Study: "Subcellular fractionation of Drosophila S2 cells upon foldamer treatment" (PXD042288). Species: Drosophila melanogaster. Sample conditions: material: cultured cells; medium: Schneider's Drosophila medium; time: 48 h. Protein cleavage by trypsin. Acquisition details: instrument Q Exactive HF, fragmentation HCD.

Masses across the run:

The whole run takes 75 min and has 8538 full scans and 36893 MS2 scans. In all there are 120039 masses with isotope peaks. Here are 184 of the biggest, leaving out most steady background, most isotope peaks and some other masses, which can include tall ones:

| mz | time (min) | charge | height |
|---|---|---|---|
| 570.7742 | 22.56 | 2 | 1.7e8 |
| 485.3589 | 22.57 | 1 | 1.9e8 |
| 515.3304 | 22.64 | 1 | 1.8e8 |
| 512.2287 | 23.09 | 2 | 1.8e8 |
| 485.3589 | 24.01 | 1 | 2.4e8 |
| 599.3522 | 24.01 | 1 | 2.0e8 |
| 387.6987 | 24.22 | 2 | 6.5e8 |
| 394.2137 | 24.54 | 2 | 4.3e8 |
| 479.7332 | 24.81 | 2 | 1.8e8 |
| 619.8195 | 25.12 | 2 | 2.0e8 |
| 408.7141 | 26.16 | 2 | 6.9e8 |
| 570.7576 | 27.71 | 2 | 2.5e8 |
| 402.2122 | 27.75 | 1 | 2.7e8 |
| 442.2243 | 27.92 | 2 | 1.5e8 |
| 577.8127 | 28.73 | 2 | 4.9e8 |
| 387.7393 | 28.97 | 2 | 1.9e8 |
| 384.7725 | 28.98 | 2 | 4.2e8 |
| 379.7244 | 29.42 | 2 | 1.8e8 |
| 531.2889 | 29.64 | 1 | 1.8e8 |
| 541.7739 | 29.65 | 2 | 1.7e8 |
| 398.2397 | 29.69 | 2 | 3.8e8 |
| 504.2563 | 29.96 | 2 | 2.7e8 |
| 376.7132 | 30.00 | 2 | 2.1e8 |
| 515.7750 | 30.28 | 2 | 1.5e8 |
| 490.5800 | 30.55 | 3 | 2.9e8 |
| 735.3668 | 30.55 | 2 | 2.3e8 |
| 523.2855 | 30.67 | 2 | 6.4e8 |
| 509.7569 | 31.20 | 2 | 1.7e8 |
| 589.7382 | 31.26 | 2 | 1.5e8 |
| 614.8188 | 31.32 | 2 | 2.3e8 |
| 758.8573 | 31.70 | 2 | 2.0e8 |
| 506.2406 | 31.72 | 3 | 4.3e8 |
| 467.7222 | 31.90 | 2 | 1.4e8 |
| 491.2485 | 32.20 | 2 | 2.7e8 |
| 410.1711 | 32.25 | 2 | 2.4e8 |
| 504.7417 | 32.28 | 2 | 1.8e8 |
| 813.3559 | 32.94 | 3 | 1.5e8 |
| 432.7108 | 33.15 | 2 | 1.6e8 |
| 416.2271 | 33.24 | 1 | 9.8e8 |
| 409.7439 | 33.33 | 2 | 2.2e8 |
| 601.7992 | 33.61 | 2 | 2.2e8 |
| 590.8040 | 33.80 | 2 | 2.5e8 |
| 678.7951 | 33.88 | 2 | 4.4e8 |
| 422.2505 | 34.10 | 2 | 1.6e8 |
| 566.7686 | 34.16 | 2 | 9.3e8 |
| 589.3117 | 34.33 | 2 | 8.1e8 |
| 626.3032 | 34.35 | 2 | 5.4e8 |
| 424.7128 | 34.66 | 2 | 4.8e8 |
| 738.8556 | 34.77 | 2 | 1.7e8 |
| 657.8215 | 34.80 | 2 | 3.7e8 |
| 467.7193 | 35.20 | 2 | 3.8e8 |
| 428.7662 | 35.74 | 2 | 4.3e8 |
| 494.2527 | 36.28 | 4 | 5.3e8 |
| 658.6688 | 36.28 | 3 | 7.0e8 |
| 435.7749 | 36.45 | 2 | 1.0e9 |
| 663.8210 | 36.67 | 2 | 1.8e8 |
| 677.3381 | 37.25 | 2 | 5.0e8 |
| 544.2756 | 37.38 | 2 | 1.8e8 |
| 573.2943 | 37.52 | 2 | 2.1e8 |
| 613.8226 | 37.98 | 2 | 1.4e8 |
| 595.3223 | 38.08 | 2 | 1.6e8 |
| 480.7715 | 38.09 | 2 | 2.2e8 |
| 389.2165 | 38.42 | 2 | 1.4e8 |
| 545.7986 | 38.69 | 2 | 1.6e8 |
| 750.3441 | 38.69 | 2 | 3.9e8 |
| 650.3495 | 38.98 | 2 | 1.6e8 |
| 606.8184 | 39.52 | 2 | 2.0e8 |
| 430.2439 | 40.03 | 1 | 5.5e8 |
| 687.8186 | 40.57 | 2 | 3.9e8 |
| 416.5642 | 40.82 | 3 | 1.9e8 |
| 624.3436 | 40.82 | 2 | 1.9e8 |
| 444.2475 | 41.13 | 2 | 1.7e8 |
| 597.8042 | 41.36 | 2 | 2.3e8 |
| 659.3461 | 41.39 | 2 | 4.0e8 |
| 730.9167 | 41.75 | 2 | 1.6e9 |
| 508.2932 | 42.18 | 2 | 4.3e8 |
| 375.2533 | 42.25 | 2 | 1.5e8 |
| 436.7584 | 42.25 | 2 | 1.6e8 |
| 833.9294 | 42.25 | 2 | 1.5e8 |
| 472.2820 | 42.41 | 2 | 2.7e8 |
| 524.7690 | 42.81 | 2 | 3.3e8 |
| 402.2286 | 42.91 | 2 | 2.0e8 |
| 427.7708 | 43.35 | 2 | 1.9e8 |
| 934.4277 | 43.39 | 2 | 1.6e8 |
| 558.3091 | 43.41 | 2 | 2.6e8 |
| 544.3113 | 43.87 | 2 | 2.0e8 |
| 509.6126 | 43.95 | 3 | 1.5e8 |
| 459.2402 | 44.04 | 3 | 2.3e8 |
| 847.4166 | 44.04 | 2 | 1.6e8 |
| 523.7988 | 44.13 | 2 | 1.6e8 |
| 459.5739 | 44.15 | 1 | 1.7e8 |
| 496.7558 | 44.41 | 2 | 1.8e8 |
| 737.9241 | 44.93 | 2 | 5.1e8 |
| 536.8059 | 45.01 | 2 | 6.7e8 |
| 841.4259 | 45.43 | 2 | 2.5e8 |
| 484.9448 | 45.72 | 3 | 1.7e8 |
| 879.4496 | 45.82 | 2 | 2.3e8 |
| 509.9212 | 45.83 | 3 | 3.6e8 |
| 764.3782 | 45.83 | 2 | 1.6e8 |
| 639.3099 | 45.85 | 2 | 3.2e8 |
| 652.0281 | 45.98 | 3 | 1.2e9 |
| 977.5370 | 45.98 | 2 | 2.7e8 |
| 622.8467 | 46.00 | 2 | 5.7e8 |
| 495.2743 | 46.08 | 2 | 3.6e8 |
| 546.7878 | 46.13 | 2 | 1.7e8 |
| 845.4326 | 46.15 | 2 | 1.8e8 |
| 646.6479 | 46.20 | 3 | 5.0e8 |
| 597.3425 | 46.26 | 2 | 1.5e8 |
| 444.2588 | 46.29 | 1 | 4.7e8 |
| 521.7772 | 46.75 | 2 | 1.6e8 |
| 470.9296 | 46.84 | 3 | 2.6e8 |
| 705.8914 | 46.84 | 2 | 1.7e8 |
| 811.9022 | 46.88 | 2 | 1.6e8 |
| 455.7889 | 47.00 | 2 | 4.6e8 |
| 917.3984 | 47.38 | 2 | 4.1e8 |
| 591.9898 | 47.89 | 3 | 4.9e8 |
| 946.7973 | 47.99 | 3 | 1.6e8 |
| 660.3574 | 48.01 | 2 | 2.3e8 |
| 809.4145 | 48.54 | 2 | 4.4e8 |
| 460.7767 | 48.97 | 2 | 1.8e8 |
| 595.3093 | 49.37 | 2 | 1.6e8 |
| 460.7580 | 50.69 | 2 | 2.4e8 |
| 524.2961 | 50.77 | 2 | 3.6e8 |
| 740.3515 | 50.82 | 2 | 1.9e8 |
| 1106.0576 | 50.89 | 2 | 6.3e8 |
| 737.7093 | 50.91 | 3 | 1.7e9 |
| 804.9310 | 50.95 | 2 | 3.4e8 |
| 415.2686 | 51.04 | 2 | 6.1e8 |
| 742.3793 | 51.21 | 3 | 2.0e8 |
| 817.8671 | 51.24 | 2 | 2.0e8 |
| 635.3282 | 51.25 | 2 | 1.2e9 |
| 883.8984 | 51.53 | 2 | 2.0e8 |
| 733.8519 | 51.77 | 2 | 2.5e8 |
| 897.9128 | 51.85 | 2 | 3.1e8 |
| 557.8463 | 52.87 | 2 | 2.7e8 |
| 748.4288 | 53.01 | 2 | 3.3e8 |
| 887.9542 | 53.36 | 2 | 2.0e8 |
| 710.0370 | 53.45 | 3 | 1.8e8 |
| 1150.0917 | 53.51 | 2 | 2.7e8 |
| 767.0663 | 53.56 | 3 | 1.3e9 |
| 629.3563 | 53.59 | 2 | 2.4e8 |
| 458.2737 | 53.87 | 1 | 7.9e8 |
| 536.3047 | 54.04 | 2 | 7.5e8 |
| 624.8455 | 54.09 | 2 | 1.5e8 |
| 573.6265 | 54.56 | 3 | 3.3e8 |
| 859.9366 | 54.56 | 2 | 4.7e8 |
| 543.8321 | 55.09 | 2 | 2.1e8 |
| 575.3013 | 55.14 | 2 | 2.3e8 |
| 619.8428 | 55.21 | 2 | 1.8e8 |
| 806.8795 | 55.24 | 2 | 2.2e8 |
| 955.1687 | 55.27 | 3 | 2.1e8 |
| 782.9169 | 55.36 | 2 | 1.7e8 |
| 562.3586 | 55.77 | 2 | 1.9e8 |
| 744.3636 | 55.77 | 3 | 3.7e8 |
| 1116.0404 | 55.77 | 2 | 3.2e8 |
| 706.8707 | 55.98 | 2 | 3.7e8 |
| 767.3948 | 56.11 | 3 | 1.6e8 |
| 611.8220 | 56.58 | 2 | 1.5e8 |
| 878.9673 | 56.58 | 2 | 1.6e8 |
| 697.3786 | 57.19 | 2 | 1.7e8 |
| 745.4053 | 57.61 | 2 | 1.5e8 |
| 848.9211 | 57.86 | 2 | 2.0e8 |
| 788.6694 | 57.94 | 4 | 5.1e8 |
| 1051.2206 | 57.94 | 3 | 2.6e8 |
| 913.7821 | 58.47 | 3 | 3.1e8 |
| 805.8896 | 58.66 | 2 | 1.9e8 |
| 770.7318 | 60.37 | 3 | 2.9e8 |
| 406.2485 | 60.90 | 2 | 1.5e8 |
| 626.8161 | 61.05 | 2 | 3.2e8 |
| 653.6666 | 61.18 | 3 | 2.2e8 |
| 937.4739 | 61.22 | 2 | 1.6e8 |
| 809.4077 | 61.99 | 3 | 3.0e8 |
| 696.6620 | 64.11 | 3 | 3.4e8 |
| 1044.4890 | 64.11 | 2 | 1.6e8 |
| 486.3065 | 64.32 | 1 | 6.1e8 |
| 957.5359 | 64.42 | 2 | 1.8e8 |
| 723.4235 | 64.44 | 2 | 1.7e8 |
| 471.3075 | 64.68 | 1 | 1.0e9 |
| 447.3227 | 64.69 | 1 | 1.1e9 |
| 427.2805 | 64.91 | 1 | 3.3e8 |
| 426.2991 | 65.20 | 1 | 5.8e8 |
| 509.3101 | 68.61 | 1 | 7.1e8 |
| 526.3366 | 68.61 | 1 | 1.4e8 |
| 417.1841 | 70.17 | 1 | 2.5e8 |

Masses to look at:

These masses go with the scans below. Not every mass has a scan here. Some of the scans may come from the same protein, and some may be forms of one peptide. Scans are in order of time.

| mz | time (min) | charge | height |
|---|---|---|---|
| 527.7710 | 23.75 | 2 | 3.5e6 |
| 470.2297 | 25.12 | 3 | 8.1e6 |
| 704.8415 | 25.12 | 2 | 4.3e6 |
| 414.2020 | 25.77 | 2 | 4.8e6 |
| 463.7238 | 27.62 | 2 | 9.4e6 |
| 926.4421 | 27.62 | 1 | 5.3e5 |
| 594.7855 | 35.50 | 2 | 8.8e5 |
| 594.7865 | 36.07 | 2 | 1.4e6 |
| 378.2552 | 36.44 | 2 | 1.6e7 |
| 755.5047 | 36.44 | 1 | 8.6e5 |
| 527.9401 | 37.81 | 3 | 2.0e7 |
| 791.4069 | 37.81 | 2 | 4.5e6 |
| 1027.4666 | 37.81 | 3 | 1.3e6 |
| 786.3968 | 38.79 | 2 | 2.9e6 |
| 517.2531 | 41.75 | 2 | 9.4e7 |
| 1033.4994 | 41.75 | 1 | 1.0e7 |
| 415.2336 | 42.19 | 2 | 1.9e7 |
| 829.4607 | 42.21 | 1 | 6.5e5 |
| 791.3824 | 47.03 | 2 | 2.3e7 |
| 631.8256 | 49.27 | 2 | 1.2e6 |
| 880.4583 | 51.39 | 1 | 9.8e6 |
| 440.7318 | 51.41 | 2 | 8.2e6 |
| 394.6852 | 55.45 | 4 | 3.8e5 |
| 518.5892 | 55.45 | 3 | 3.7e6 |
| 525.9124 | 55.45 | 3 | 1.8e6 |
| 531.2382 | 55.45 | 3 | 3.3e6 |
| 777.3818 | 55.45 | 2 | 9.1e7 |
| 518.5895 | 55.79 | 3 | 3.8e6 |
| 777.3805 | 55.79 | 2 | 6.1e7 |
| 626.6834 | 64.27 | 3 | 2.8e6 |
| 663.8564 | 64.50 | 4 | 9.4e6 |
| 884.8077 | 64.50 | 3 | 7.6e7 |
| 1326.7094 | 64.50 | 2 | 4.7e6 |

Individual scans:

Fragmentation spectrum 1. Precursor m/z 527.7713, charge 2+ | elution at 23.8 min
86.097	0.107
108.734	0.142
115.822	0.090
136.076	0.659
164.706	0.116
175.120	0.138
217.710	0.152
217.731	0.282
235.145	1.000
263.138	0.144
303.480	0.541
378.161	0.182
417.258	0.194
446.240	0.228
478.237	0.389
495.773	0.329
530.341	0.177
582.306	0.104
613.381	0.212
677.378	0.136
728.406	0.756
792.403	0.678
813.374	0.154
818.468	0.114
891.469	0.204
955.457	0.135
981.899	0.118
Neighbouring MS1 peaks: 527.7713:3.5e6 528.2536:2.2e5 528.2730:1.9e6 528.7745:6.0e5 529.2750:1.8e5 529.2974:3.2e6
Peptide: VYDM[Oxidation]INRK
Estimated confidence: 99%
Close rivals: none in contention
Source protein: Eukaryotic initiation factor 4A (eIF4A, Q02748)
Fragment assignments: 235.145 is a2, 728.406 is y6-CH4SO, 792.403 is y6, 136.076 is immonium Y, 478.237 is y7^2, 495.773 is precursor-CH4SO^2, 446.240 is y7-CH4SO^2, 613.381 is y5-CH4SO, 891.469 is y7-CH4SO, 417.258 is y3, 378.161 is b3, 530.341 is y4, 263.138 is b2, 677.378 is y5, 955.457 is y7, 86.097 is immonium L/I

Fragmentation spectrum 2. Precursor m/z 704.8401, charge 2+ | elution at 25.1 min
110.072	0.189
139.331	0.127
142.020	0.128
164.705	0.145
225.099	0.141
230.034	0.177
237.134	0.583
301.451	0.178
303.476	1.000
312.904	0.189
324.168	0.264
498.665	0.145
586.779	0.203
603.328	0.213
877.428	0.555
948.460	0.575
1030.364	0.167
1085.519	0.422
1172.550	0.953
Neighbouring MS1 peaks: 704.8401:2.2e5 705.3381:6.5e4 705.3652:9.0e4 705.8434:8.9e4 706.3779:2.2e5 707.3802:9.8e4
Peptide: VHSHAC[+58.0055]IGGTNVR
Estimated confidence: 90%
Close rivals: none in contention
Source protein: Eukaryotic initiation factor 4A (eIF4A, Q02748)
Fragment assignments: 1172.550 is y11, 237.134 is b2, 948.460 is y9, 877.428 is y8, 1085.519 is y10, 324.168 is b3, 603.328 is y6, 586.779 is y11^2, 110.072 is immonium H, 225.099 is HS internal

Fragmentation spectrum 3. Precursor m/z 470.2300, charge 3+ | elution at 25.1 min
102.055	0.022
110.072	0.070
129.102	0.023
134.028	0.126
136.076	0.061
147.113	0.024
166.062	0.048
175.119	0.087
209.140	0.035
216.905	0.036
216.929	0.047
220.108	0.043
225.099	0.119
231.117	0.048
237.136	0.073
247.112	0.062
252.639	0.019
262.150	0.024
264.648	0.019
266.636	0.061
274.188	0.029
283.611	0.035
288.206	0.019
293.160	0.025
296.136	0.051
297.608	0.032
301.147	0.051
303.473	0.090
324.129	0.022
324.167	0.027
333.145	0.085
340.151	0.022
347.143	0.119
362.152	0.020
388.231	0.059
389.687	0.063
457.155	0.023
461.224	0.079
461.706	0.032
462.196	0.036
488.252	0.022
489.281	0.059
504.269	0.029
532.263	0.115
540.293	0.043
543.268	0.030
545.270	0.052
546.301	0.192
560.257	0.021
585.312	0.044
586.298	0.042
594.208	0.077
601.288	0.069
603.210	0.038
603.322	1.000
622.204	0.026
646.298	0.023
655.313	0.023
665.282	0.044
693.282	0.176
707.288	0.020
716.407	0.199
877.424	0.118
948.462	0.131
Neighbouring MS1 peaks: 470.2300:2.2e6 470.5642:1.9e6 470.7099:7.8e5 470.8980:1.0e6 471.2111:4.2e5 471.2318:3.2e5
Same neutral mass as scan 2, in a different charge state and at about the same time. The peaks in common include scan 2's b2, b3, y6, y8 and y9.
Peptide: VHSHAC[+58.0055]IGGTNVR
Estimated confidence: 90%
Close rivals: none in contention
Source protein: Eukaryotic initiation factor 4A (eIF4A, Q02748)
Fragment assignments: 603.322 is y6, 716.407 is y7, 546.301 is y5, 693.282 is b6, 948.462 is y9, 225.099 is HS internal, 347.143 is b6^2, 877.424 is y8, 532.263 is b5, 175.119 is y1, 461.224 is b4, 237.136 is b2, 110.072 is immonium H, 266.636 is b5^2, 388.231 is y3, 489.281 is y4, 296.136 is SHA internal, 231.117 is b4^2, 585.312 is y6-H2O, 665.282 is a6, 586.298 is y6-NH3, 209.140 is a2, 543.268 is y10^2, 274.188 is y2, 504.269 is a5, 324.167 is b3, 293.160 is y6-H2O^2, 655.313 is y12^2, 646.298 is y12-H2O^2, 264.648 is y5-H2O^2

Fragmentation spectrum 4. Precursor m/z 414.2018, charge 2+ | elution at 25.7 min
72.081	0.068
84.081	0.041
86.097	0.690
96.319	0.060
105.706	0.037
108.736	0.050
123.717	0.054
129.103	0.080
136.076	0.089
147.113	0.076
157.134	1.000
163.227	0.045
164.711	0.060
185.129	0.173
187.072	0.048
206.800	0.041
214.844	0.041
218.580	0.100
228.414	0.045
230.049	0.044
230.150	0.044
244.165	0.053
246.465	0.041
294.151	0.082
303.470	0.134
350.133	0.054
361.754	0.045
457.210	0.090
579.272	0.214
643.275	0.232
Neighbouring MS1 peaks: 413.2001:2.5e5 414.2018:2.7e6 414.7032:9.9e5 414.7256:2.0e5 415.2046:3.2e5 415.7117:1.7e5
Peptide: ALGEYM[Oxidation]K
Estimated confidence: 95%
Close rivals: none in contention
Source protein: Eukaryotic initiation factor 4A (eIF4A, Q02748)
Fragment assignments: 157.134 is a2, 86.097 is immonium L/I, 643.275 is y5, 185.129 is b2, 457.210 is y3, 136.076 is immonium Y, 294.151 is y2, 129.103 is y1-H2O, 147.113 is y1, 350.133 is GEY internal, 187.072 is GE internal, 230.150 is y2-CH4SO, 84.081 is immonium K-NH3

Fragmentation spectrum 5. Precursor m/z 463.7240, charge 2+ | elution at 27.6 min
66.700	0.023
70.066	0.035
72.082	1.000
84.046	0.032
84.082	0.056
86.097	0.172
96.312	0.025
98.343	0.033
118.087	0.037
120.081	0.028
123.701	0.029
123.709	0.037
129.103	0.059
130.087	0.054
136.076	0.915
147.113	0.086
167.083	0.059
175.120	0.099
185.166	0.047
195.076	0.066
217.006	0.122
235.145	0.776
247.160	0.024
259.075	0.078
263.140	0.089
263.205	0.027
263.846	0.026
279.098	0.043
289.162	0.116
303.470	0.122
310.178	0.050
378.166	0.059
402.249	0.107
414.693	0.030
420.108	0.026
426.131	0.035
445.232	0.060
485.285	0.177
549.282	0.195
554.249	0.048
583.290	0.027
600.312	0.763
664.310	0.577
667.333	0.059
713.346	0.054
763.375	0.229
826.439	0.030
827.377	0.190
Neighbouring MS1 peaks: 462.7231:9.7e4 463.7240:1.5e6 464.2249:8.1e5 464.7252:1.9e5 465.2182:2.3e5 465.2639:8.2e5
Against scan 1, the neutral mass is about 128.09 Da lighter. Recurring here: scan 1's b2 and b3. Shifted by that mass: scan 1's y3 to 289.162 (y2 here), y4 to 402.249 (y3 here), y5 to 549.282 (y4 here), y6 to 664.310 (y5 here), y7 to 827.377 (y6 here).
Peptide: VYDM[Oxidation]INR
Estimated confidence: 99%
Close rivals: none in contention
Source protein: Eukaryotic initiation factor 4A (eIF4A, Q02748)
Fragment assignments: 72.082 is immonium V, 136.076 is immonium Y, 235.145 is a2, 600.312 is y5-CH4SO, 664.310 is y5, 763.375 is y6-CH4SO, 549.282 is y4, 827.377 is y6, 485.285 is y4-CH4SO, 86.097 is immonium L/I, 289.162 is y2, 402.249 is y3, 175.120 is y1, 263.140 is b2, 378.166 is b3, 279.098 is YD internal, 426.131 is YDM[Oxidation] internal

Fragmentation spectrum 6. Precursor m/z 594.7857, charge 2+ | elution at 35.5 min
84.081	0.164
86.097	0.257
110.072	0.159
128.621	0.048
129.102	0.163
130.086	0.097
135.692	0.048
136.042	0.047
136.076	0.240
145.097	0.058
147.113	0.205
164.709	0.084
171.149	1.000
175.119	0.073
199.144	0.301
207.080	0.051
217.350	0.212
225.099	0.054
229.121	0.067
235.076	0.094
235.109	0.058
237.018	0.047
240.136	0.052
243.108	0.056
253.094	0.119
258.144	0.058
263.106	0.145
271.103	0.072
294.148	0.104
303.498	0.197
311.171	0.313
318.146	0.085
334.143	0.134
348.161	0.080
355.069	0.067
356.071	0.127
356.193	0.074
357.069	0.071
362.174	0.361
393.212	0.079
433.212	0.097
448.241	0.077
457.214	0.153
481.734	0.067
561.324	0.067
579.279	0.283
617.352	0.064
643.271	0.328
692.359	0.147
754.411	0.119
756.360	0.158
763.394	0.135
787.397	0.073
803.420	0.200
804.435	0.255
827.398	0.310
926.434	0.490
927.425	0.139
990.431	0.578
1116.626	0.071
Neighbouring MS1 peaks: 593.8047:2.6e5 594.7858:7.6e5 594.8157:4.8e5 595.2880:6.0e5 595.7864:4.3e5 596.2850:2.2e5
Against scan 4, the neutral mass is about 361.17 Da heavier. Recurring here: scan 4's y1, y2, y3 and y5.
Peptide: VVM[Dioxidation]ALGEYM[Oxidation]K
Estimated confidence: 90%
Close rivals: none in contention
Source protein: Eukaryotic initiation factor 4A (eIF4A, Q02748)
Fragment assignments: 171.149 is a2, 990.431 is y8, 926.434 is y8-CH4SO, 362.174 is b3, 643.271 is y5, 827.398 is y7, 199.144 is b2, 579.279 is y5-CH4SO, 86.097 is immonium L/I, 136.076 is immonium Y, 147.113 is y1, 84.081 is immonium K-NH3, 129.102 is y1-H2O, 756.360 is y6, 457.214 is y3, 692.359 is y6-CH4SO, 263.106 is VM[Dioxidation] internal, 763.394 is y7-CH4SO, 334.143 is VM[Dioxidation]A internal, 294.148 is y2, 130.086 is y1-NH3, 433.212 is b4, 235.076 is M[Dioxidation]A internal, 348.161 is M[Dioxidation]AL internal, 393.212 is y3-CH4SO, 235.109 is VM[Dioxidation]-CO internal, 207.080 is M[Dioxidation]A-CO internal

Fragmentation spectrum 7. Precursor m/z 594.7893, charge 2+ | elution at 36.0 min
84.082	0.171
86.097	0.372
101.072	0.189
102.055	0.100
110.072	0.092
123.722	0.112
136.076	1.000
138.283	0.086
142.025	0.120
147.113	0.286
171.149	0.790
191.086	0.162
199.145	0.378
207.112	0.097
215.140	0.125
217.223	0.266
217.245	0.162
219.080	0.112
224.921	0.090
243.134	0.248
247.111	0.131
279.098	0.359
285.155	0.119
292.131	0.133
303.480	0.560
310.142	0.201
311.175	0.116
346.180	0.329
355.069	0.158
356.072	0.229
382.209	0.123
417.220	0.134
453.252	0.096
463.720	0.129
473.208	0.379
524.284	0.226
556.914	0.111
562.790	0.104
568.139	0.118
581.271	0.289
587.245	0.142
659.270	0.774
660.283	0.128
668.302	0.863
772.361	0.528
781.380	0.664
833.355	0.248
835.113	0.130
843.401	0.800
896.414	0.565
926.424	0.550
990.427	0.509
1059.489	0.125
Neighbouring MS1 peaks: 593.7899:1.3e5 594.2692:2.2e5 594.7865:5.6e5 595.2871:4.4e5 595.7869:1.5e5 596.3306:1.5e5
Same precursor as scan 6 and at about the same time. A modification may sit on another residue here, which would move the fragments between the two sites. The peaks in common include scan 6's b2, y1 and y8.
Peptide: VVM[Oxidation]ALGEYM[Dioxidation]K
Estimated confidence: 90%
Close rivals: none in contention
Source protein: Eukaryotic initiation factor 4A (eIF4A, Q02748)
Fragment assignments: 136.076 is immonium Y, 843.401 is y7, 171.149 is a2, 659.270 is y5, 772.361 is y6, 990.427 is y8, 473.208 is y3, 199.145 is b2, 86.097 is immonium L/I, 346.180 is b3, 147.113 is y1, 310.142 is y2, 84.082 is immonium K-NH3, 191.086 is M[Oxidation]A-CO internal, 417.220 is b4, 292.131 is y2-H2O, 247.111 is VM[Oxidation] internal, 219.080 is M[Oxidation]A internal, 562.790 is precursor-CH4SO^2, 102.055 is immonium E

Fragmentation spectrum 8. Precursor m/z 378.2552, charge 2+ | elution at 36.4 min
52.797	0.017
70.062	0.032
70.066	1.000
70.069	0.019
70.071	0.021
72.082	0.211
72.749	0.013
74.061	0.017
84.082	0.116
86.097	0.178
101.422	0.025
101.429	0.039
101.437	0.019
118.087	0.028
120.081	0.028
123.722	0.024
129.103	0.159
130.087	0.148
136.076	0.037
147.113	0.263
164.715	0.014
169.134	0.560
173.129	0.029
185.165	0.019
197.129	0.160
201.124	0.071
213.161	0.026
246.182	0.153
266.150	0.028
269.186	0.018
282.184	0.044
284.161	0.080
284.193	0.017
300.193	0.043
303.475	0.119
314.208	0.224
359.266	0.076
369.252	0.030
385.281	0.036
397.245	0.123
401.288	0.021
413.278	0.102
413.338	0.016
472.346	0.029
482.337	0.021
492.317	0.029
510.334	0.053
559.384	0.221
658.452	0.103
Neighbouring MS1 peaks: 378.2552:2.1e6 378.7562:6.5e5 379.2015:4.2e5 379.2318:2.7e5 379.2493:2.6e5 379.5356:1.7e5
Peptide: PVSILVK
Estimated confidence: 99%
Close rivals: none in contention
Source protein: Eukaryotic initiation factor 4A (eIF4A, Q02748)
Fragment assignments: 70.066 is immonium P, 169.134 is a2, 147.113 is y1, 314.208 is SIL internal, 559.384 is y5, 72.082 is immonium V, 86.097 is immonium L/I, 197.129 is b2, 129.103 is y1-H2O, 246.182 is y2, 130.087 is y1-NH3, 397.245 is b4, 84.082 is immonium K-NH3, 658.452 is y6, 413.278 is VSIL internal, 284.161 is b3, 359.266 is y3, 201.124 is SI internal, 510.334 is b5, 282.184 is VSI-H2O internal, 300.193 is VSI internal, 369.252 is precursor-H2O^2, 492.317 is b5-H2O, 173.129 is SI-CO internal, 472.346 is y4, 266.150 is b3-H2O, 213.161 is LV internal, 482.337 is a5, 185.165 is LV-CO internal

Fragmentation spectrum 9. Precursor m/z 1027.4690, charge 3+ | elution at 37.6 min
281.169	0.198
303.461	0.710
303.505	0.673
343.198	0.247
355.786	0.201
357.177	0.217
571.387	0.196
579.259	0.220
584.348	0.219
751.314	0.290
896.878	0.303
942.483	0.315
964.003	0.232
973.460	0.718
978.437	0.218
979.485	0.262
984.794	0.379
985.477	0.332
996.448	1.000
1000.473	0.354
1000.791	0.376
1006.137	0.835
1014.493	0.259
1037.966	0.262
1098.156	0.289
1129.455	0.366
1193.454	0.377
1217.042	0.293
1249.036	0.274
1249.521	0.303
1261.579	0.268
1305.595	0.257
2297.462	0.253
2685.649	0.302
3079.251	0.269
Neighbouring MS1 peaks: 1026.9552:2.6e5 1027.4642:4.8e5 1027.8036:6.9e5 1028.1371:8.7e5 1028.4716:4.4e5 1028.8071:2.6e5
Peptide: KVDQLTQEMSIHNFTVSAM[Dioxidation]HGDM[Oxidation]EQR
Estimated confidence: 20%
Close rivals: KVDQLTQEM[Oxidation]SIHNFTVSAM[Dioxidation]HGDMEQR (confidence 15%)
Source protein: Eukaryotic initiation factor 4A (eIF4A, Q02748), if the peptide is right
Fragment assignments (first sequence): 1006.137 is precursor-CH4SO^3, 942.483 is b8, 1217.042 is y21-CH4SO^2, 751.314 is y6, 1249.036 is y21^2, 1305.595 is y22^2, 343.198 is b3, 579.259 is y4, 584.348 is b5

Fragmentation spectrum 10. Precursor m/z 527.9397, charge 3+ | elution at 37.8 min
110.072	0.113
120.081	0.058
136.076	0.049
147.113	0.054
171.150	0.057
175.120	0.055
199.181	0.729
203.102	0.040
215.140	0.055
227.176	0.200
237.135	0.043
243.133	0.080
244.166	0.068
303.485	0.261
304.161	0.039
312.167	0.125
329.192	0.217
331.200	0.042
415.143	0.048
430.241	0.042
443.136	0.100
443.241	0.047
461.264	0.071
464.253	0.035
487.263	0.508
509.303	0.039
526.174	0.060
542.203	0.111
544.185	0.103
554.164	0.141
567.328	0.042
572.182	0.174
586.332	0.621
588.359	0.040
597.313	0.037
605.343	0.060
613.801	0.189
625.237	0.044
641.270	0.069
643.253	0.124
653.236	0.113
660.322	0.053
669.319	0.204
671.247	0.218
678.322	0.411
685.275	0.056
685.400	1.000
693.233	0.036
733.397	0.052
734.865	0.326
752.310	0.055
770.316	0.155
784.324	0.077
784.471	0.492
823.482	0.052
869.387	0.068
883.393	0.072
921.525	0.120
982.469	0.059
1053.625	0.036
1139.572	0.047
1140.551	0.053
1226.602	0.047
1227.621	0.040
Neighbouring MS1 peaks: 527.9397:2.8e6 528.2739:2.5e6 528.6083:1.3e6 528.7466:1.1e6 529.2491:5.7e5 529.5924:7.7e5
Peptide: ILESGC[+58.0055]HVVVGTPGR
Estimated confidence: 90%
Close rivals: none in contention
Source protein: Eukaryotic initiation factor 4A (eIF4A, Q02748)
Fragment assignments: 685.400 is y7, 199.181 is a2, 586.332 is y6, 487.263 is y5, 784.471 is y8, 678.322 is y13^2, 734.865 is y14^2, 329.192 is y3, 669.319 is y13-H2O^2, 227.176 is b2, 613.801 is y12^2, 312.167 is y3-NH3, 921.525 is y9, 110.072 is immonium H, 443.136 is SGC[+58.0055]H internal, 243.133 is LE internal, 461.264 is y9^2, 175.120 is y1, 215.140 is LE-CO internal, 1139.572 is y11, 1226.602 is y12, 237.135 is HV internal, 430.241 is y4

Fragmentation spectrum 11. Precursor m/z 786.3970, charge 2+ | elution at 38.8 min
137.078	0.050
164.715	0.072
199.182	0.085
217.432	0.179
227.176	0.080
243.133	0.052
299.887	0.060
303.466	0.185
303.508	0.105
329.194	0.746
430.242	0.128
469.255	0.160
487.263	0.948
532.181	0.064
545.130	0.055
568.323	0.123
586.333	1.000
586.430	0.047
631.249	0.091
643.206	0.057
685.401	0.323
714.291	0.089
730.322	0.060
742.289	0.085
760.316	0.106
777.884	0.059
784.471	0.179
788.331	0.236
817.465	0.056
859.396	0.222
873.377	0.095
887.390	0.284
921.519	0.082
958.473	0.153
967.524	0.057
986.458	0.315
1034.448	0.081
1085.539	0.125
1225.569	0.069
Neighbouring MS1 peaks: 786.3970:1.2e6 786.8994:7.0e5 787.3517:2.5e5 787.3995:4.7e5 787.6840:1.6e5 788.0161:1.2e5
Peptide: ILESGC[+47.9847]HVVVGTPGR
Estimated confidence: 35%
Close rivals: none in contention
Source protein: Eukaryotic initiation factor 4A (eIF4A, Q02748), if the peptide is right
Fragment assignments: 586.333 is y6, 487.263 is y5, 329.194 is y3, 685.401 is y7, 986.458 is b9, 887.390 is b8, 788.331 is b7, 859.396 is a8, 784.471 is y8, 469.255 is y5-H2O, 958.473 is a9, 430.242 is y4, 1085.539 is b10, 568.323 is y6-H2O, 199.182 is a2, 227.176 is b2, 777.884 is precursor-NH3^2, 243.133 is LE internal

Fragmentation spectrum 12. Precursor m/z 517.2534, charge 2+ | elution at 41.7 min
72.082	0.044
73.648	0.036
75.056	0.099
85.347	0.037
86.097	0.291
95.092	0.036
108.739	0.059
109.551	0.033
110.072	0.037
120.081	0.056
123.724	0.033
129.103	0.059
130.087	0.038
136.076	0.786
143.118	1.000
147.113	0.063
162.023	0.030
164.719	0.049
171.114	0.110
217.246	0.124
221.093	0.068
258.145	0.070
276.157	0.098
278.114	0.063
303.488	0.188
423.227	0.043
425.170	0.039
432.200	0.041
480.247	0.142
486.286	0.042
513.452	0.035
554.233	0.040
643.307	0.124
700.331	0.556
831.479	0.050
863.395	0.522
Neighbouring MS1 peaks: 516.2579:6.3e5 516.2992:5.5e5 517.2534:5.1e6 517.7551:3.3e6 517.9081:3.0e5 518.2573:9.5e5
Peptide: GIYGYGFEK
Estimated confidence: 99%
Close rivals: none in contention
Source protein: Eukaryotic initiation factor 4A (eIF4A, Q02748)
Fragment assignments: 143.118 is a2, 136.076 is immonium Y, 700.331 is y6, 863.395 is y7, 86.097 is immonium L/I, 480.247 is y4, 643.307 is y5, 171.114 is b2, 276.157 is y2, 258.145 is y2-H2O, 221.093 is YG internal, 147.113 is y1, 278.114 is GYG internal, 129.103 is y1-H2O, 120.081 is immonium F, 423.227 is y3, 432.200 is y7^2, 130.087 is y1-NH3

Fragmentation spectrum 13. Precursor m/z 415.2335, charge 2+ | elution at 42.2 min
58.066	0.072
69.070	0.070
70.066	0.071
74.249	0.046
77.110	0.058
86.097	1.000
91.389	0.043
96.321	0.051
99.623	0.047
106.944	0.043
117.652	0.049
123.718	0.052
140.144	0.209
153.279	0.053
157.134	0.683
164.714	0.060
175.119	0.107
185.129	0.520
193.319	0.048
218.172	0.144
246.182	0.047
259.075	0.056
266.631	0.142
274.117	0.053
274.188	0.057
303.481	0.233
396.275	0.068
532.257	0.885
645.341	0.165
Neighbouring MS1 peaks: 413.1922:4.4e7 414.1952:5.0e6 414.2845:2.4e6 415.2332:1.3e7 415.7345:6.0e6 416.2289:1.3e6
Peptide: AIIPC[+58.0055]VR
Estimated confidence: 90%
Close rivals: none in contention
Source protein: Eukaryotic initiation factor 4A (eIF4A, Q02748)
Fragment assignments: 86.097 is immonium L/I, 532.257 is y4, 157.134 is a2, 185.129 is b2, 645.341 is y5, 266.631 is y4^2, 175.119 is y1, 70.066 is immonium P, 274.188 is y2, 259.075 is PC[+58.0055] internal

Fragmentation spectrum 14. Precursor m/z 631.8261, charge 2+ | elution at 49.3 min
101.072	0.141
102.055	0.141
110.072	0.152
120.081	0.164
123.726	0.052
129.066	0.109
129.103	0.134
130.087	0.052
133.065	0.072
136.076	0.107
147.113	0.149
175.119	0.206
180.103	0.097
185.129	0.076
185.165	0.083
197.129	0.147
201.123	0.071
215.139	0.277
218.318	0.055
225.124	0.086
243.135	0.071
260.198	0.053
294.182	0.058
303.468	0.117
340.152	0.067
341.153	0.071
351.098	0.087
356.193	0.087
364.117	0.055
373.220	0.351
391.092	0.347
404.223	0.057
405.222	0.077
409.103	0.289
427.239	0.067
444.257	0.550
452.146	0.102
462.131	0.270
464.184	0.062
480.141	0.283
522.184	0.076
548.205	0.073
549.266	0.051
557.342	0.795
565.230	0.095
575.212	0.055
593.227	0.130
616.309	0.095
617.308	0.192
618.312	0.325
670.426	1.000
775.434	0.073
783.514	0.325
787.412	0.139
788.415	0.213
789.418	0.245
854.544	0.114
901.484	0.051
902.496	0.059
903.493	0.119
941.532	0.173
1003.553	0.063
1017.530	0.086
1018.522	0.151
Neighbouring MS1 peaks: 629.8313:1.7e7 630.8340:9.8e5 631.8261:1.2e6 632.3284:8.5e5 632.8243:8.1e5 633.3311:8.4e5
Peptide: EC[+47.9847]QALILAPTR
Estimated confidence: 40%
Close rivals: none in contention
Source protein: Eukaryotic initiation factor 4A (eIF4A, Q02748), if the peptide is right
Fragment assignments: 670.426 is y6, 557.342 is y5, 444.257 is y4, 373.220 is y3, 391.092 is b3-H2O, 783.514 is y7, 409.103 is b3, 480.141 is b4, 462.131 is b4-H2O, 175.119 is y1, 101.072 is immonium Q, 102.055 is a1, 593.227 is b5, 854.544 is y8, 452.146 is a4, 565.230 is a5, 351.098 is C[+47.9847]QA internal, 356.193 is y3-NH3, 185.129 is AL internal, 464.184 is C[+47.9847]QAL internal, 575.212 is b5-H2O

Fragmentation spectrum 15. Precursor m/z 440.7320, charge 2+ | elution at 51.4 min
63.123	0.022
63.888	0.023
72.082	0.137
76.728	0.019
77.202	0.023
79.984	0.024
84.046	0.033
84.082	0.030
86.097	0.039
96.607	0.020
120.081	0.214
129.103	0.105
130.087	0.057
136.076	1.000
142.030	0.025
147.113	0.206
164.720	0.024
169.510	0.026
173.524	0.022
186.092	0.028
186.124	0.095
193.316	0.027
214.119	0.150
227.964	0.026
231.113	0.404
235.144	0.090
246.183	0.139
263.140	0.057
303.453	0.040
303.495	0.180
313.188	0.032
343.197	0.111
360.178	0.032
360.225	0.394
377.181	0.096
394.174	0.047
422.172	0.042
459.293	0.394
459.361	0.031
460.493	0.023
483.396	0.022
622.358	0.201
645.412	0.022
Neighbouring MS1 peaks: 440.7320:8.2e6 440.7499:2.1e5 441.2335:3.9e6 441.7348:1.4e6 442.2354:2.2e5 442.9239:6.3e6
Peptide: [Gln->pyro-Glu]-QFYVNVK
Estimated confidence: 99%
Close rivals: none in contention
Source protein: Eukaryotic initiation factor 4A (eIF4A, Q02748)
Fragment assignments: 136.076 is immonium Y, 231.113 is a2, 459.293 is y4, 360.225 is y3, 120.081 is immonium F, 147.113 is y1, 622.358 is y5, 214.119 is VN internal, 246.183 is y2, 72.082 is immonium V, 343.197 is y3-NH3, 129.103 is y1-H2O, 377.181 is YVN internal, 186.124 is VN-CO internal, 235.144 is YV-CO internal, 263.140 is YV internal, 130.087 is y1-NH3, 394.174 is a3, 422.172 is b3, 84.046 is a1, 313.188 is VNV internal, 84.082 is immonium K-NH3

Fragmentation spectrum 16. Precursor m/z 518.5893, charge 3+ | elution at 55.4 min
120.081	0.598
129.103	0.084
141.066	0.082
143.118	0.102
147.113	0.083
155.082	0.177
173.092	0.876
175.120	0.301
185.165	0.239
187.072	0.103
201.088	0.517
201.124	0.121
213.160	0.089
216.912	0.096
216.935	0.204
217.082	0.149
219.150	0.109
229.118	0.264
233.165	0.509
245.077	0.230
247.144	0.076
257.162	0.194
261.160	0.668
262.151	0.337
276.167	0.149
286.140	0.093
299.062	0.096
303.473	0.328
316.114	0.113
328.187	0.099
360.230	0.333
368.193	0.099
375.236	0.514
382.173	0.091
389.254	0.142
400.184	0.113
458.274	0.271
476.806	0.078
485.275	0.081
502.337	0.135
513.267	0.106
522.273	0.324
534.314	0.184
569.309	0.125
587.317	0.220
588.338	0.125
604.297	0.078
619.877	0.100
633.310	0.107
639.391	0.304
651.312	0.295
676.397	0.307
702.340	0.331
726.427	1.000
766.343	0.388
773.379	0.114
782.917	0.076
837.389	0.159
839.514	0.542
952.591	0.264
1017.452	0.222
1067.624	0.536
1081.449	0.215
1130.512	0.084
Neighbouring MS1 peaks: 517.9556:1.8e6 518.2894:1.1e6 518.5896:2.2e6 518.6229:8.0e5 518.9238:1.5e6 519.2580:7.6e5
Peptide: LFVLDEADEM[Oxidation]LSR
Estimated confidence: 99%
Close rivals: none in contention
Source protein: Eukaryotic initiation factor 4A (eIF4A, Q02748)
Fragment assignments: 261.160 is b2, 120.081 is immonium F, 375.236 is y3, 233.165 is a2, 766.343 is y6, 262.151 is y2, 360.230 is b3, 702.340 is y6-CH4SO, 522.273 is y4, 175.120 is y1, 651.312 is y5, 458.274 is y4-CH4SO, 1017.452 is y9-CH4SO, 587.317 is y5-CH4SO, 1081.449 is y9, 837.389 is y7, 588.338 is b5, 773.379 is y7-CH4SO, 316.114 is DEA internal, 633.310 is y5-H2O, 328.187 is VLD internal
Likely interfering peptide: AEGGGIDLISHIITR [z=3] - 201.088 is b2, 276.167 is y2, 389.254 is y3, 502.337 is y4, 726.427 is y6, 839.514 is y7, 952.591 is y8, 1067.624 is y9

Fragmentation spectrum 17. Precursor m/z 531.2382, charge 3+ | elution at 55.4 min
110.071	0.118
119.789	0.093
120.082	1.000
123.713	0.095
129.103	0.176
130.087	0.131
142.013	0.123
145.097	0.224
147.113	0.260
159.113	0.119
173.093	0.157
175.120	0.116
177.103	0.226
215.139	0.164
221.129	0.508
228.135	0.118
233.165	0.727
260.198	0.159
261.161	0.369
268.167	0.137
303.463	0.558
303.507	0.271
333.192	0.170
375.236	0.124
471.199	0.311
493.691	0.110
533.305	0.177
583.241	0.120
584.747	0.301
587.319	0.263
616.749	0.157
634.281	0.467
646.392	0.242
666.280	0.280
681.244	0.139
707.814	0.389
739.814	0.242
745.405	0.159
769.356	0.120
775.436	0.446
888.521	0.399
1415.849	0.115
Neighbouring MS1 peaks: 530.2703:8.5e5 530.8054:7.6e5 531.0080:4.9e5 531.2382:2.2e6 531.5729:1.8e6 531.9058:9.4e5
Peptide: LFVLDEADEM[Oxidation]LSR plus a calcium ion in place of two protons (+37.947 Da), site not determined
Estimated confidence: 40%
Close rivals: none in contention
Source protein: Eukaryotic initiation factor 4A (eIF4A, Q02748), if the peptide is right
Fragment assignments: 120.082 is immonium F, 233.165 is a2, 634.281 is y11-CH4SO^2, 707.814 is y12-CH4SO^2, 261.161 is b2, 584.747 is y10-CH4SO^2, 666.280 is y11^2, 587.319 is y5-CH4SO, 739.814 is y12^2, 616.749 is y10^2, 375.236 is y3, 175.120 is y1

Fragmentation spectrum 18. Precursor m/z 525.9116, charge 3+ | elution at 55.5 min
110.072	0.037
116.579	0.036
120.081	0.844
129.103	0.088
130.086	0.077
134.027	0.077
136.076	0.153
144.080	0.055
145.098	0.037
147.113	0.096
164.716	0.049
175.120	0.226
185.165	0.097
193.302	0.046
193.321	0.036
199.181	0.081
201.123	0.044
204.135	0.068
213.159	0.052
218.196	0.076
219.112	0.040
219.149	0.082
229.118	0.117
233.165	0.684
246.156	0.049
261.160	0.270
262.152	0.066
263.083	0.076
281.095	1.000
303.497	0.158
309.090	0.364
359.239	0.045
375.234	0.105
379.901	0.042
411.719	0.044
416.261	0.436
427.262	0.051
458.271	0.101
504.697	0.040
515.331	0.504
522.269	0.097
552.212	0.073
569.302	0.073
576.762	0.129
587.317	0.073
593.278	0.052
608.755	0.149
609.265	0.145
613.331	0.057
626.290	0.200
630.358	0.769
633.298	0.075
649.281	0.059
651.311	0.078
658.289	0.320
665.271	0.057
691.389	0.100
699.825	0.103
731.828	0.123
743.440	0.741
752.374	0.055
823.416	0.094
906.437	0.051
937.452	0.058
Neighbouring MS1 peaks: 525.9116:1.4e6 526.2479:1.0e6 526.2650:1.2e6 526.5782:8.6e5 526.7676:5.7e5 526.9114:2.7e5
Relative to scan 16, the neutral mass is about 21.97 Da heavier. Shared peaks include scan 16's b2, y1, y2 and y3.
Peptide: LFVLDEADEMLSR with a potassium ion in place of a proton (+37.956 Da); the site is not settled
Estimated confidence: 90%
Close rivals: none in contention
Source protein: Eukaryotic initiation factor 4A (eIF4A, Q02748)
Fragment assignments: 120.081 is immonium F, 233.165 is a2, 658.289 is y11^2, 261.160 is b2, 175.120 is y1, 626.290 is b5, 608.755 is y10^2, 731.828 is y12^2, 375.234 is y3, 552.212 is y9^2, 262.152 is y2, 649.281 is y11-H2O^2

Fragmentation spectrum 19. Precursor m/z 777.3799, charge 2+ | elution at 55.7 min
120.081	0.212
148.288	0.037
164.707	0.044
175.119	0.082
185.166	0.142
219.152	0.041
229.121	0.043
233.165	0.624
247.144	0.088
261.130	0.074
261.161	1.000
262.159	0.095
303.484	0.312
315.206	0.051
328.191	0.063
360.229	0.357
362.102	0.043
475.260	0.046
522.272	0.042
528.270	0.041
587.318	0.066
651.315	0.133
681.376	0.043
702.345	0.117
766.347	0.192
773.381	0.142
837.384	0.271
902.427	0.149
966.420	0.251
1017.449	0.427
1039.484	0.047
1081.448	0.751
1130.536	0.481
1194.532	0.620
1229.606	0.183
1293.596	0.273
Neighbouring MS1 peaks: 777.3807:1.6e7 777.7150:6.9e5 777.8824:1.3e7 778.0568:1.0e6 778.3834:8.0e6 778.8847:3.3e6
The same neutral mass as scan 16, in a different charge state and at about the same time. The peaks in common include that scan's b2, b3, y1, y4, y5, y6, y7 and y9.
Peptide: LFVLDEADEM[Oxidation]LSR
Estimated confidence: 99%
Close rivals: none in contention
Source protein: Eukaryotic initiation factor 4A (eIF4A, Q02748)
Fragment assignments: 261.161 is b2, 1081.448 is y9, 233.165 is a2, 1194.532 is y10, 1130.536 is y10-CH4SO, 1017.449 is y9-CH4SO, 360.229 is b3, 1293.596 is y11, 837.384 is y7, 966.420 is y8, 120.081 is immonium F, 766.347 is y6, 1229.606 is y11-CH4SO, 902.427 is y8-CH4SO, 773.381 is y7-CH4SO, 651.315 is y5, 702.345 is y6-CH4SO, 247.144 is FV internal, 175.119 is y1, 587.318 is y5-CH4SO, 229.121 is LD internal, 522.272 is y4, 219.152 is FV-CO internal

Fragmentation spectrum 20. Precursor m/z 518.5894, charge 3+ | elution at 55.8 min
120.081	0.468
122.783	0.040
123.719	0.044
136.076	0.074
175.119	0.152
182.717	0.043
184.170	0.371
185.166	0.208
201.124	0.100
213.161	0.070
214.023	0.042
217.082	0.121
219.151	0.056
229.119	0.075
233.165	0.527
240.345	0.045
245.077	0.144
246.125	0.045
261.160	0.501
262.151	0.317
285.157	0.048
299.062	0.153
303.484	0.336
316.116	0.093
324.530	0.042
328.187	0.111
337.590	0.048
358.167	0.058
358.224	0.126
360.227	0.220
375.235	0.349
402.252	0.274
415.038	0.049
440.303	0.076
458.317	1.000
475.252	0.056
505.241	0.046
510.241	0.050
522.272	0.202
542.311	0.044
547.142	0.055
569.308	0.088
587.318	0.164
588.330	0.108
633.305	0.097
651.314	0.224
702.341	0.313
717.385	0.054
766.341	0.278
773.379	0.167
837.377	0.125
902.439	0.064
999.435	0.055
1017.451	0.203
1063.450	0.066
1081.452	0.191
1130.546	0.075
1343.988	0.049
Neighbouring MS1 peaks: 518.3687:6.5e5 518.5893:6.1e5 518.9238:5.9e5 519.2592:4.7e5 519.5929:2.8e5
The same precursor as scan 16 and at about the same time. Recurring here: scan 16's y1, y2, y3, y4, y5, y6, y7 and y9.
Peptide: LFVLDEADEM[Oxidation]LSR
Estimated confidence: 99%
Close rivals: none in contention
Source protein: Eukaryotic initiation factor 4A (eIF4A, Q02748)
Fragment assignments: 233.165 is a2, 261.160 is b2, 120.081 is immonium F, 375.235 is y3, 262.151 is y2, 702.341 is y6-CH4SO, 766.341 is y6, 651.314 is y5, 360.227 is b3, 185.166 is VL-CO internal, 1017.451 is y9-CH4SO, 522.272 is y4, 1081.452 is y9, 773.379 is y7-CH4SO, 587.318 is y5-CH4SO, 175.119 is y1, 245.077 is DE internal, 837.377 is y7, 217.082 is DE-CO internal, 328.187 is VLD internal, 201.124 is LS internal, 633.305 is y5-H2O, 316.116 is DEA internal, 229.119 is LD internal, 213.161 is VL internal, 475.252 is FVLD internal, 717.385 is b6, 505.241 is y4-NH3

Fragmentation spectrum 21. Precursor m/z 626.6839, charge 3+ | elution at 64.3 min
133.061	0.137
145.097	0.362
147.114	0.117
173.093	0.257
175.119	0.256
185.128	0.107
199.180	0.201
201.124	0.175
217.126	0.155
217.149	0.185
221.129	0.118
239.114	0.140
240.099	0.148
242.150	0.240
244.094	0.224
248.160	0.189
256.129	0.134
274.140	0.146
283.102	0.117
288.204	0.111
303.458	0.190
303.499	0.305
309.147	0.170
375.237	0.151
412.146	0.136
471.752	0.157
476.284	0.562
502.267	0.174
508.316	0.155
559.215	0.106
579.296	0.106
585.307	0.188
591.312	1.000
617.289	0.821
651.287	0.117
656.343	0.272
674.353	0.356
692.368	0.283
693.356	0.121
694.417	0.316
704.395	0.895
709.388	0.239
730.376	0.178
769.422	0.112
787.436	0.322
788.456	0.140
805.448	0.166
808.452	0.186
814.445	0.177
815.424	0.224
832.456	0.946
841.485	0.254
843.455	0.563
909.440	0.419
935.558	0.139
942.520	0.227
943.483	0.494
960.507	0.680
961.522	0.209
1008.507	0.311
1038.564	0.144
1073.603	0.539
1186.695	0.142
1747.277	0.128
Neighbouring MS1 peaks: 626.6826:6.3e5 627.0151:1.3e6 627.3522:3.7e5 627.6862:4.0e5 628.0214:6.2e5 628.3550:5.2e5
Peptide: TATFSIAILQQIDTSIR
Estimated confidence: 99%
Close rivals: none in contention
Source protein: Eukaryotic initiation factor 4A (eIF4A, Q02748)
Fragment assignments: 591.312 is y5, 832.456 is y7, 704.395 is y6, 960.507 is y8, 476.284 is y4, 1073.603 is y9, 943.483 is y8-NH3, 145.097 is a2, 674.353 is b7-H2O, 787.436 is b8-H2O, 692.368 is b7, 173.093 is b2, 175.119 is y1, 242.150 is LQ internal, 815.424 is y7-NH3, 814.445 is y7-H2O, 201.124 is SI internal, 805.448 is b8, 471.752 is y8-H2O^2, 375.237 is y3, 274.140 is b3, 1186.695 is y10, 256.129 is b3-H2O, 288.204 is y2, 185.128 is IA internal

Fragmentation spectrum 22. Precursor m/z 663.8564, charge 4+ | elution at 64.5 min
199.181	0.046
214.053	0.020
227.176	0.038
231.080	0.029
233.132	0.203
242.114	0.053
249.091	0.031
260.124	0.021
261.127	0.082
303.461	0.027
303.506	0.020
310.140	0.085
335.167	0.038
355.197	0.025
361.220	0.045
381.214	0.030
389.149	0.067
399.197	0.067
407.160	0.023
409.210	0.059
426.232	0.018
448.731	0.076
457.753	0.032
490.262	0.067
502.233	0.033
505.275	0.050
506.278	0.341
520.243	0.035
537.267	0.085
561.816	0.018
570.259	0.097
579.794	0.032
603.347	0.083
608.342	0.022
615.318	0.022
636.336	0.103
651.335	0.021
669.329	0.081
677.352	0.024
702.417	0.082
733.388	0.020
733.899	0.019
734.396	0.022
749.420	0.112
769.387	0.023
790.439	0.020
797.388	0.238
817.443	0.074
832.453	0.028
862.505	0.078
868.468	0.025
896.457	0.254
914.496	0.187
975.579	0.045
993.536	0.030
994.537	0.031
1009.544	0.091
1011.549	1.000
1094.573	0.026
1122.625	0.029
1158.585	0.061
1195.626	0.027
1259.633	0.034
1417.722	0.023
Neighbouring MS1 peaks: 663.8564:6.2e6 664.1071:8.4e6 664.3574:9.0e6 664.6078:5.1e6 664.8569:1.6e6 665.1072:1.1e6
Peptide: M[Oxidation]LPPDVQVILLSATM[Oxidation]PPDVLEVSR
Estimated confidence: 99%
Close rivals: none in contention
Source protein: Eukaryotic initiation factor 4A (eIF4A, Q02748)
Fragment assignments: 1011.549 is y9, 506.278 is y9^2, 896.457 is b8, 797.388 is b7, 233.132 is a2, 914.496 is y8, 636.336 is PPDVQV internal, 570.259 is b5, 1009.544 is b9, 310.140 is PPD internal, 537.267 is PPDVQ internal, 603.347 is y5, 261.127 is b2, 702.417 is y6, 669.329 is b6, 817.443 is y7, 490.262 is y4, 1158.585 is y10, 409.210 is PPDV internal, 242.114 is SAT-H2O internal, 199.181 is IL-CO internal, 361.220 is y3, 227.176 is IL internal, 1259.633 is y11, 579.794 is y10^2, 457.753 is y8^2, 249.091 is TM[Oxidation] internal, 994.537 is y9-H2O+i, 993.536 is y9-H2O, 1122.625 is b10, 231.080 is TM[Oxidation]-H2O internal, 832.453 is b8-CH4SO, 868.468 is a8, 407.160 is SATM[Oxidation] internal, 651.335 is PPDVLE internal, 260.124 is SAT internal, 733.388 is b7-CH4SO

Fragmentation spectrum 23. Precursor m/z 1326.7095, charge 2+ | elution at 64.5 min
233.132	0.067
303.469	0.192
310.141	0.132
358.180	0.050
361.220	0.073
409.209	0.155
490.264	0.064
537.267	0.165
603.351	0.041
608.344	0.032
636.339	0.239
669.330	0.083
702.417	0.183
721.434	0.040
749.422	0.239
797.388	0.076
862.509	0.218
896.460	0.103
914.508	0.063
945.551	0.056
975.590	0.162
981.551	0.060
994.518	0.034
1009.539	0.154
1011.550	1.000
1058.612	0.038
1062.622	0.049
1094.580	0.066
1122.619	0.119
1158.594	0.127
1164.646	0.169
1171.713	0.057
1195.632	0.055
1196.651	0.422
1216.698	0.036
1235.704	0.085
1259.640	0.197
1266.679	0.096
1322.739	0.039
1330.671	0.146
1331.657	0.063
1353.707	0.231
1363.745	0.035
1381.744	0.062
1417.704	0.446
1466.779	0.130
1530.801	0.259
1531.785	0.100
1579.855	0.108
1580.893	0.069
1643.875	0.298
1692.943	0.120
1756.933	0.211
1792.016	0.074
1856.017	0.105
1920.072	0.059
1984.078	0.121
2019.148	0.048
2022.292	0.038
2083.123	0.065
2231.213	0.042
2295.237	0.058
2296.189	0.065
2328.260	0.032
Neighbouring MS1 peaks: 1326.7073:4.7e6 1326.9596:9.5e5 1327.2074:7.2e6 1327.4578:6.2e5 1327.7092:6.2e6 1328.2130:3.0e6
The same neutral mass as scan 22, in a different charge state and at about the same time. The peaks in common include that scan's y3, y4, y5, y6, y8, y9, y10 and y11.
Peptide: M[Oxidation]LPPDVQVILLSATM[Oxidation]PPDVLEVSR
Estimated confidence: 99%
Close rivals: none in contention
Source protein: Eukaryotic initiation factor 4A (eIF4A, Q02748)
Fragment assignments: 1011.550 is y9, 1417.704 is y13, 1196.651 is y22^2, 1643.875 is y15, 1530.801 is y14, 636.339 is PPDVQV internal, 1353.707 is y13-CH4SO, 1756.933 is y16, 1259.640 is y11, 702.417 is y6, 1164.646 is y22-CH4SO^2, 537.267 is PPDVQ internal, 409.209 is PPDV internal, 1009.539 is b9, 1330.671 is y12, 310.141 is PPD internal, 1158.594 is y10, 1984.078 is y18, 1122.619 is b10, 1856.017 is y17, 896.460 is b8, 1266.679 is y12-CH4SO, 1235.704 is b11, 669.330 is b6, 797.388 is b7, 1792.016 is y17-CH4SO, 361.220 is y3, 233.132 is a2, 2083.123 is y19, 490.264 is y4, 914.508 is y8, 981.551 is a9, 2295.237 is y21, 1171.713 is b11-CH4SO, 1195.632 is y11-CH4SO, 358.180 is b3, 2019.148 is y19-CH4SO, 603.351 is y5, 1322.739 is b12, 994.518 is y9-NH3

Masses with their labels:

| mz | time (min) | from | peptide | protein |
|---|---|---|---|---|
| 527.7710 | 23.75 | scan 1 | VYDM[Oxidation]INRK | eIF4A |
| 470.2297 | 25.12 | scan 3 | VHSHAC[+58.0055]IGGTNVR | eIF4A |
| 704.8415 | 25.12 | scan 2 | VHSHAC[+58.0055]IGGTNVR | eIF4A |
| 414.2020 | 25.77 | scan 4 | ALGEYM[Oxidation]K | eIF4A |
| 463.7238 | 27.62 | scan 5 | VYDM[Oxidation]INR | eIF4A |
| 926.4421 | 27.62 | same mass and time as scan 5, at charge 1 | VYDM[Oxidation]INR | eIF4A |
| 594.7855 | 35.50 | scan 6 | VVM[Dioxidation]ALGEYM[Oxidation]K | eIF4A |
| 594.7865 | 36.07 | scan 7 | VVM[Oxidation]ALGEYM[Dioxidation]K | eIF4A |
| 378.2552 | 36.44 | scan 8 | PVSILVK | eIF4A |
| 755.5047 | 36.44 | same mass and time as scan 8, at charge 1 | PVSILVK | eIF4A |
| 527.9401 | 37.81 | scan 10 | ILESGC[+58.0055]HVVVGTPGR | eIF4A |
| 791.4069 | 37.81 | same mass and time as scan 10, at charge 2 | ILESGC[+58.0055]HVVVGTPGR | eIF4A |
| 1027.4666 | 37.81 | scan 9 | KVDQLTQEMSIHNFTVSAM[Dioxidation]HGDM[Oxidation]EQR (only a guess) | eIF4A, if the peptide is right |
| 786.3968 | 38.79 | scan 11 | ILESGC[+47.9847]HVVVGTPGR (only a guess) | eIF4A, if the peptide is right |
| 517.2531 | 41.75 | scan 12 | GIYGYGFEK | eIF4A |
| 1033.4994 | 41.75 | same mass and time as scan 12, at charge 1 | GIYGYGFEK | eIF4A |
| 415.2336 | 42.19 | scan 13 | AIIPC[+58.0055]VR | eIF4A |
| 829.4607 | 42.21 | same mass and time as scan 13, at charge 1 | AIIPC[+58.0055]VR | eIF4A |
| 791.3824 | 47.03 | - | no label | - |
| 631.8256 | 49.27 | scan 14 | EC[+47.9847]QALILAPTR (only a guess) | eIF4A, if the peptide is right |
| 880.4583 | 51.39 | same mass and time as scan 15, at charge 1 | [Gln->pyro-Glu]-QFYVNVK | eIF4A |
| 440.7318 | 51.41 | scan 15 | [Gln->pyro-Glu]-QFYVNVK | eIF4A |
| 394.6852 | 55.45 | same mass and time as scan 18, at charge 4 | LFVLDEADEMLSR and a potassium ion in place of a proton (+37.956 Da), position not fixed by the fragments | eIF4A |
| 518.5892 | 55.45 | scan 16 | LFVLDEADEM[Oxidation]LSR | eIF4A |
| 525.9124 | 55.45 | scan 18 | LFVLDEADEMLSR + a potassium ion in place of a proton (+37.956 Da) (site open) | eIF4A |
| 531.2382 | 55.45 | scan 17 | LFVLDEADEM[Oxidation]LSR plus a calcium ion in place of two protons (+37.947 Da), site not determined (only a guess) | eIF4A, if the peptide is right |
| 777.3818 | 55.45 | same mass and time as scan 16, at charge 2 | LFVLDEADEM[Oxidation]LSR | eIF4A |
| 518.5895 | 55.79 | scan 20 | LFVLDEADEM[Oxidation]LSR | eIF4A |
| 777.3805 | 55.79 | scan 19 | LFVLDEADEM[Oxidation]LSR | eIF4A |
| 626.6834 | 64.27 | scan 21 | TATFSIAILQQIDTSIR | eIF4A |
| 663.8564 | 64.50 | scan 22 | M[Oxidation]LPPDVQVILLSATM[Oxidation]PPDVLEVSR | eIF4A |
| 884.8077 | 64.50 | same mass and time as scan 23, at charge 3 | M[Oxidation]LPPDVQVILLSATM[Oxidation]PPDVLEVSR | eIF4A |
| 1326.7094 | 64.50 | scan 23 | M[Oxidation]LPPDVQVILLSATM[Oxidation]PPDVLEVSR | eIF4A |

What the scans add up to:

- Scans 1, 2, 3, 4, 5, 6, 7, 8, 10, 12, 13, 15, 16, 18, 19, 20, 21, 22 and 23: 13 peptides of Eukaryotic initiation factor 4A (eIF4A, Q02748). These scans cover residues 44-52, 60-66, 81-97, 117-139, 144-166, 175-187, 199-222, 228-234 and 245-251 of its 403 residues. Scans 9, 11, 14 and 17 may belong here too.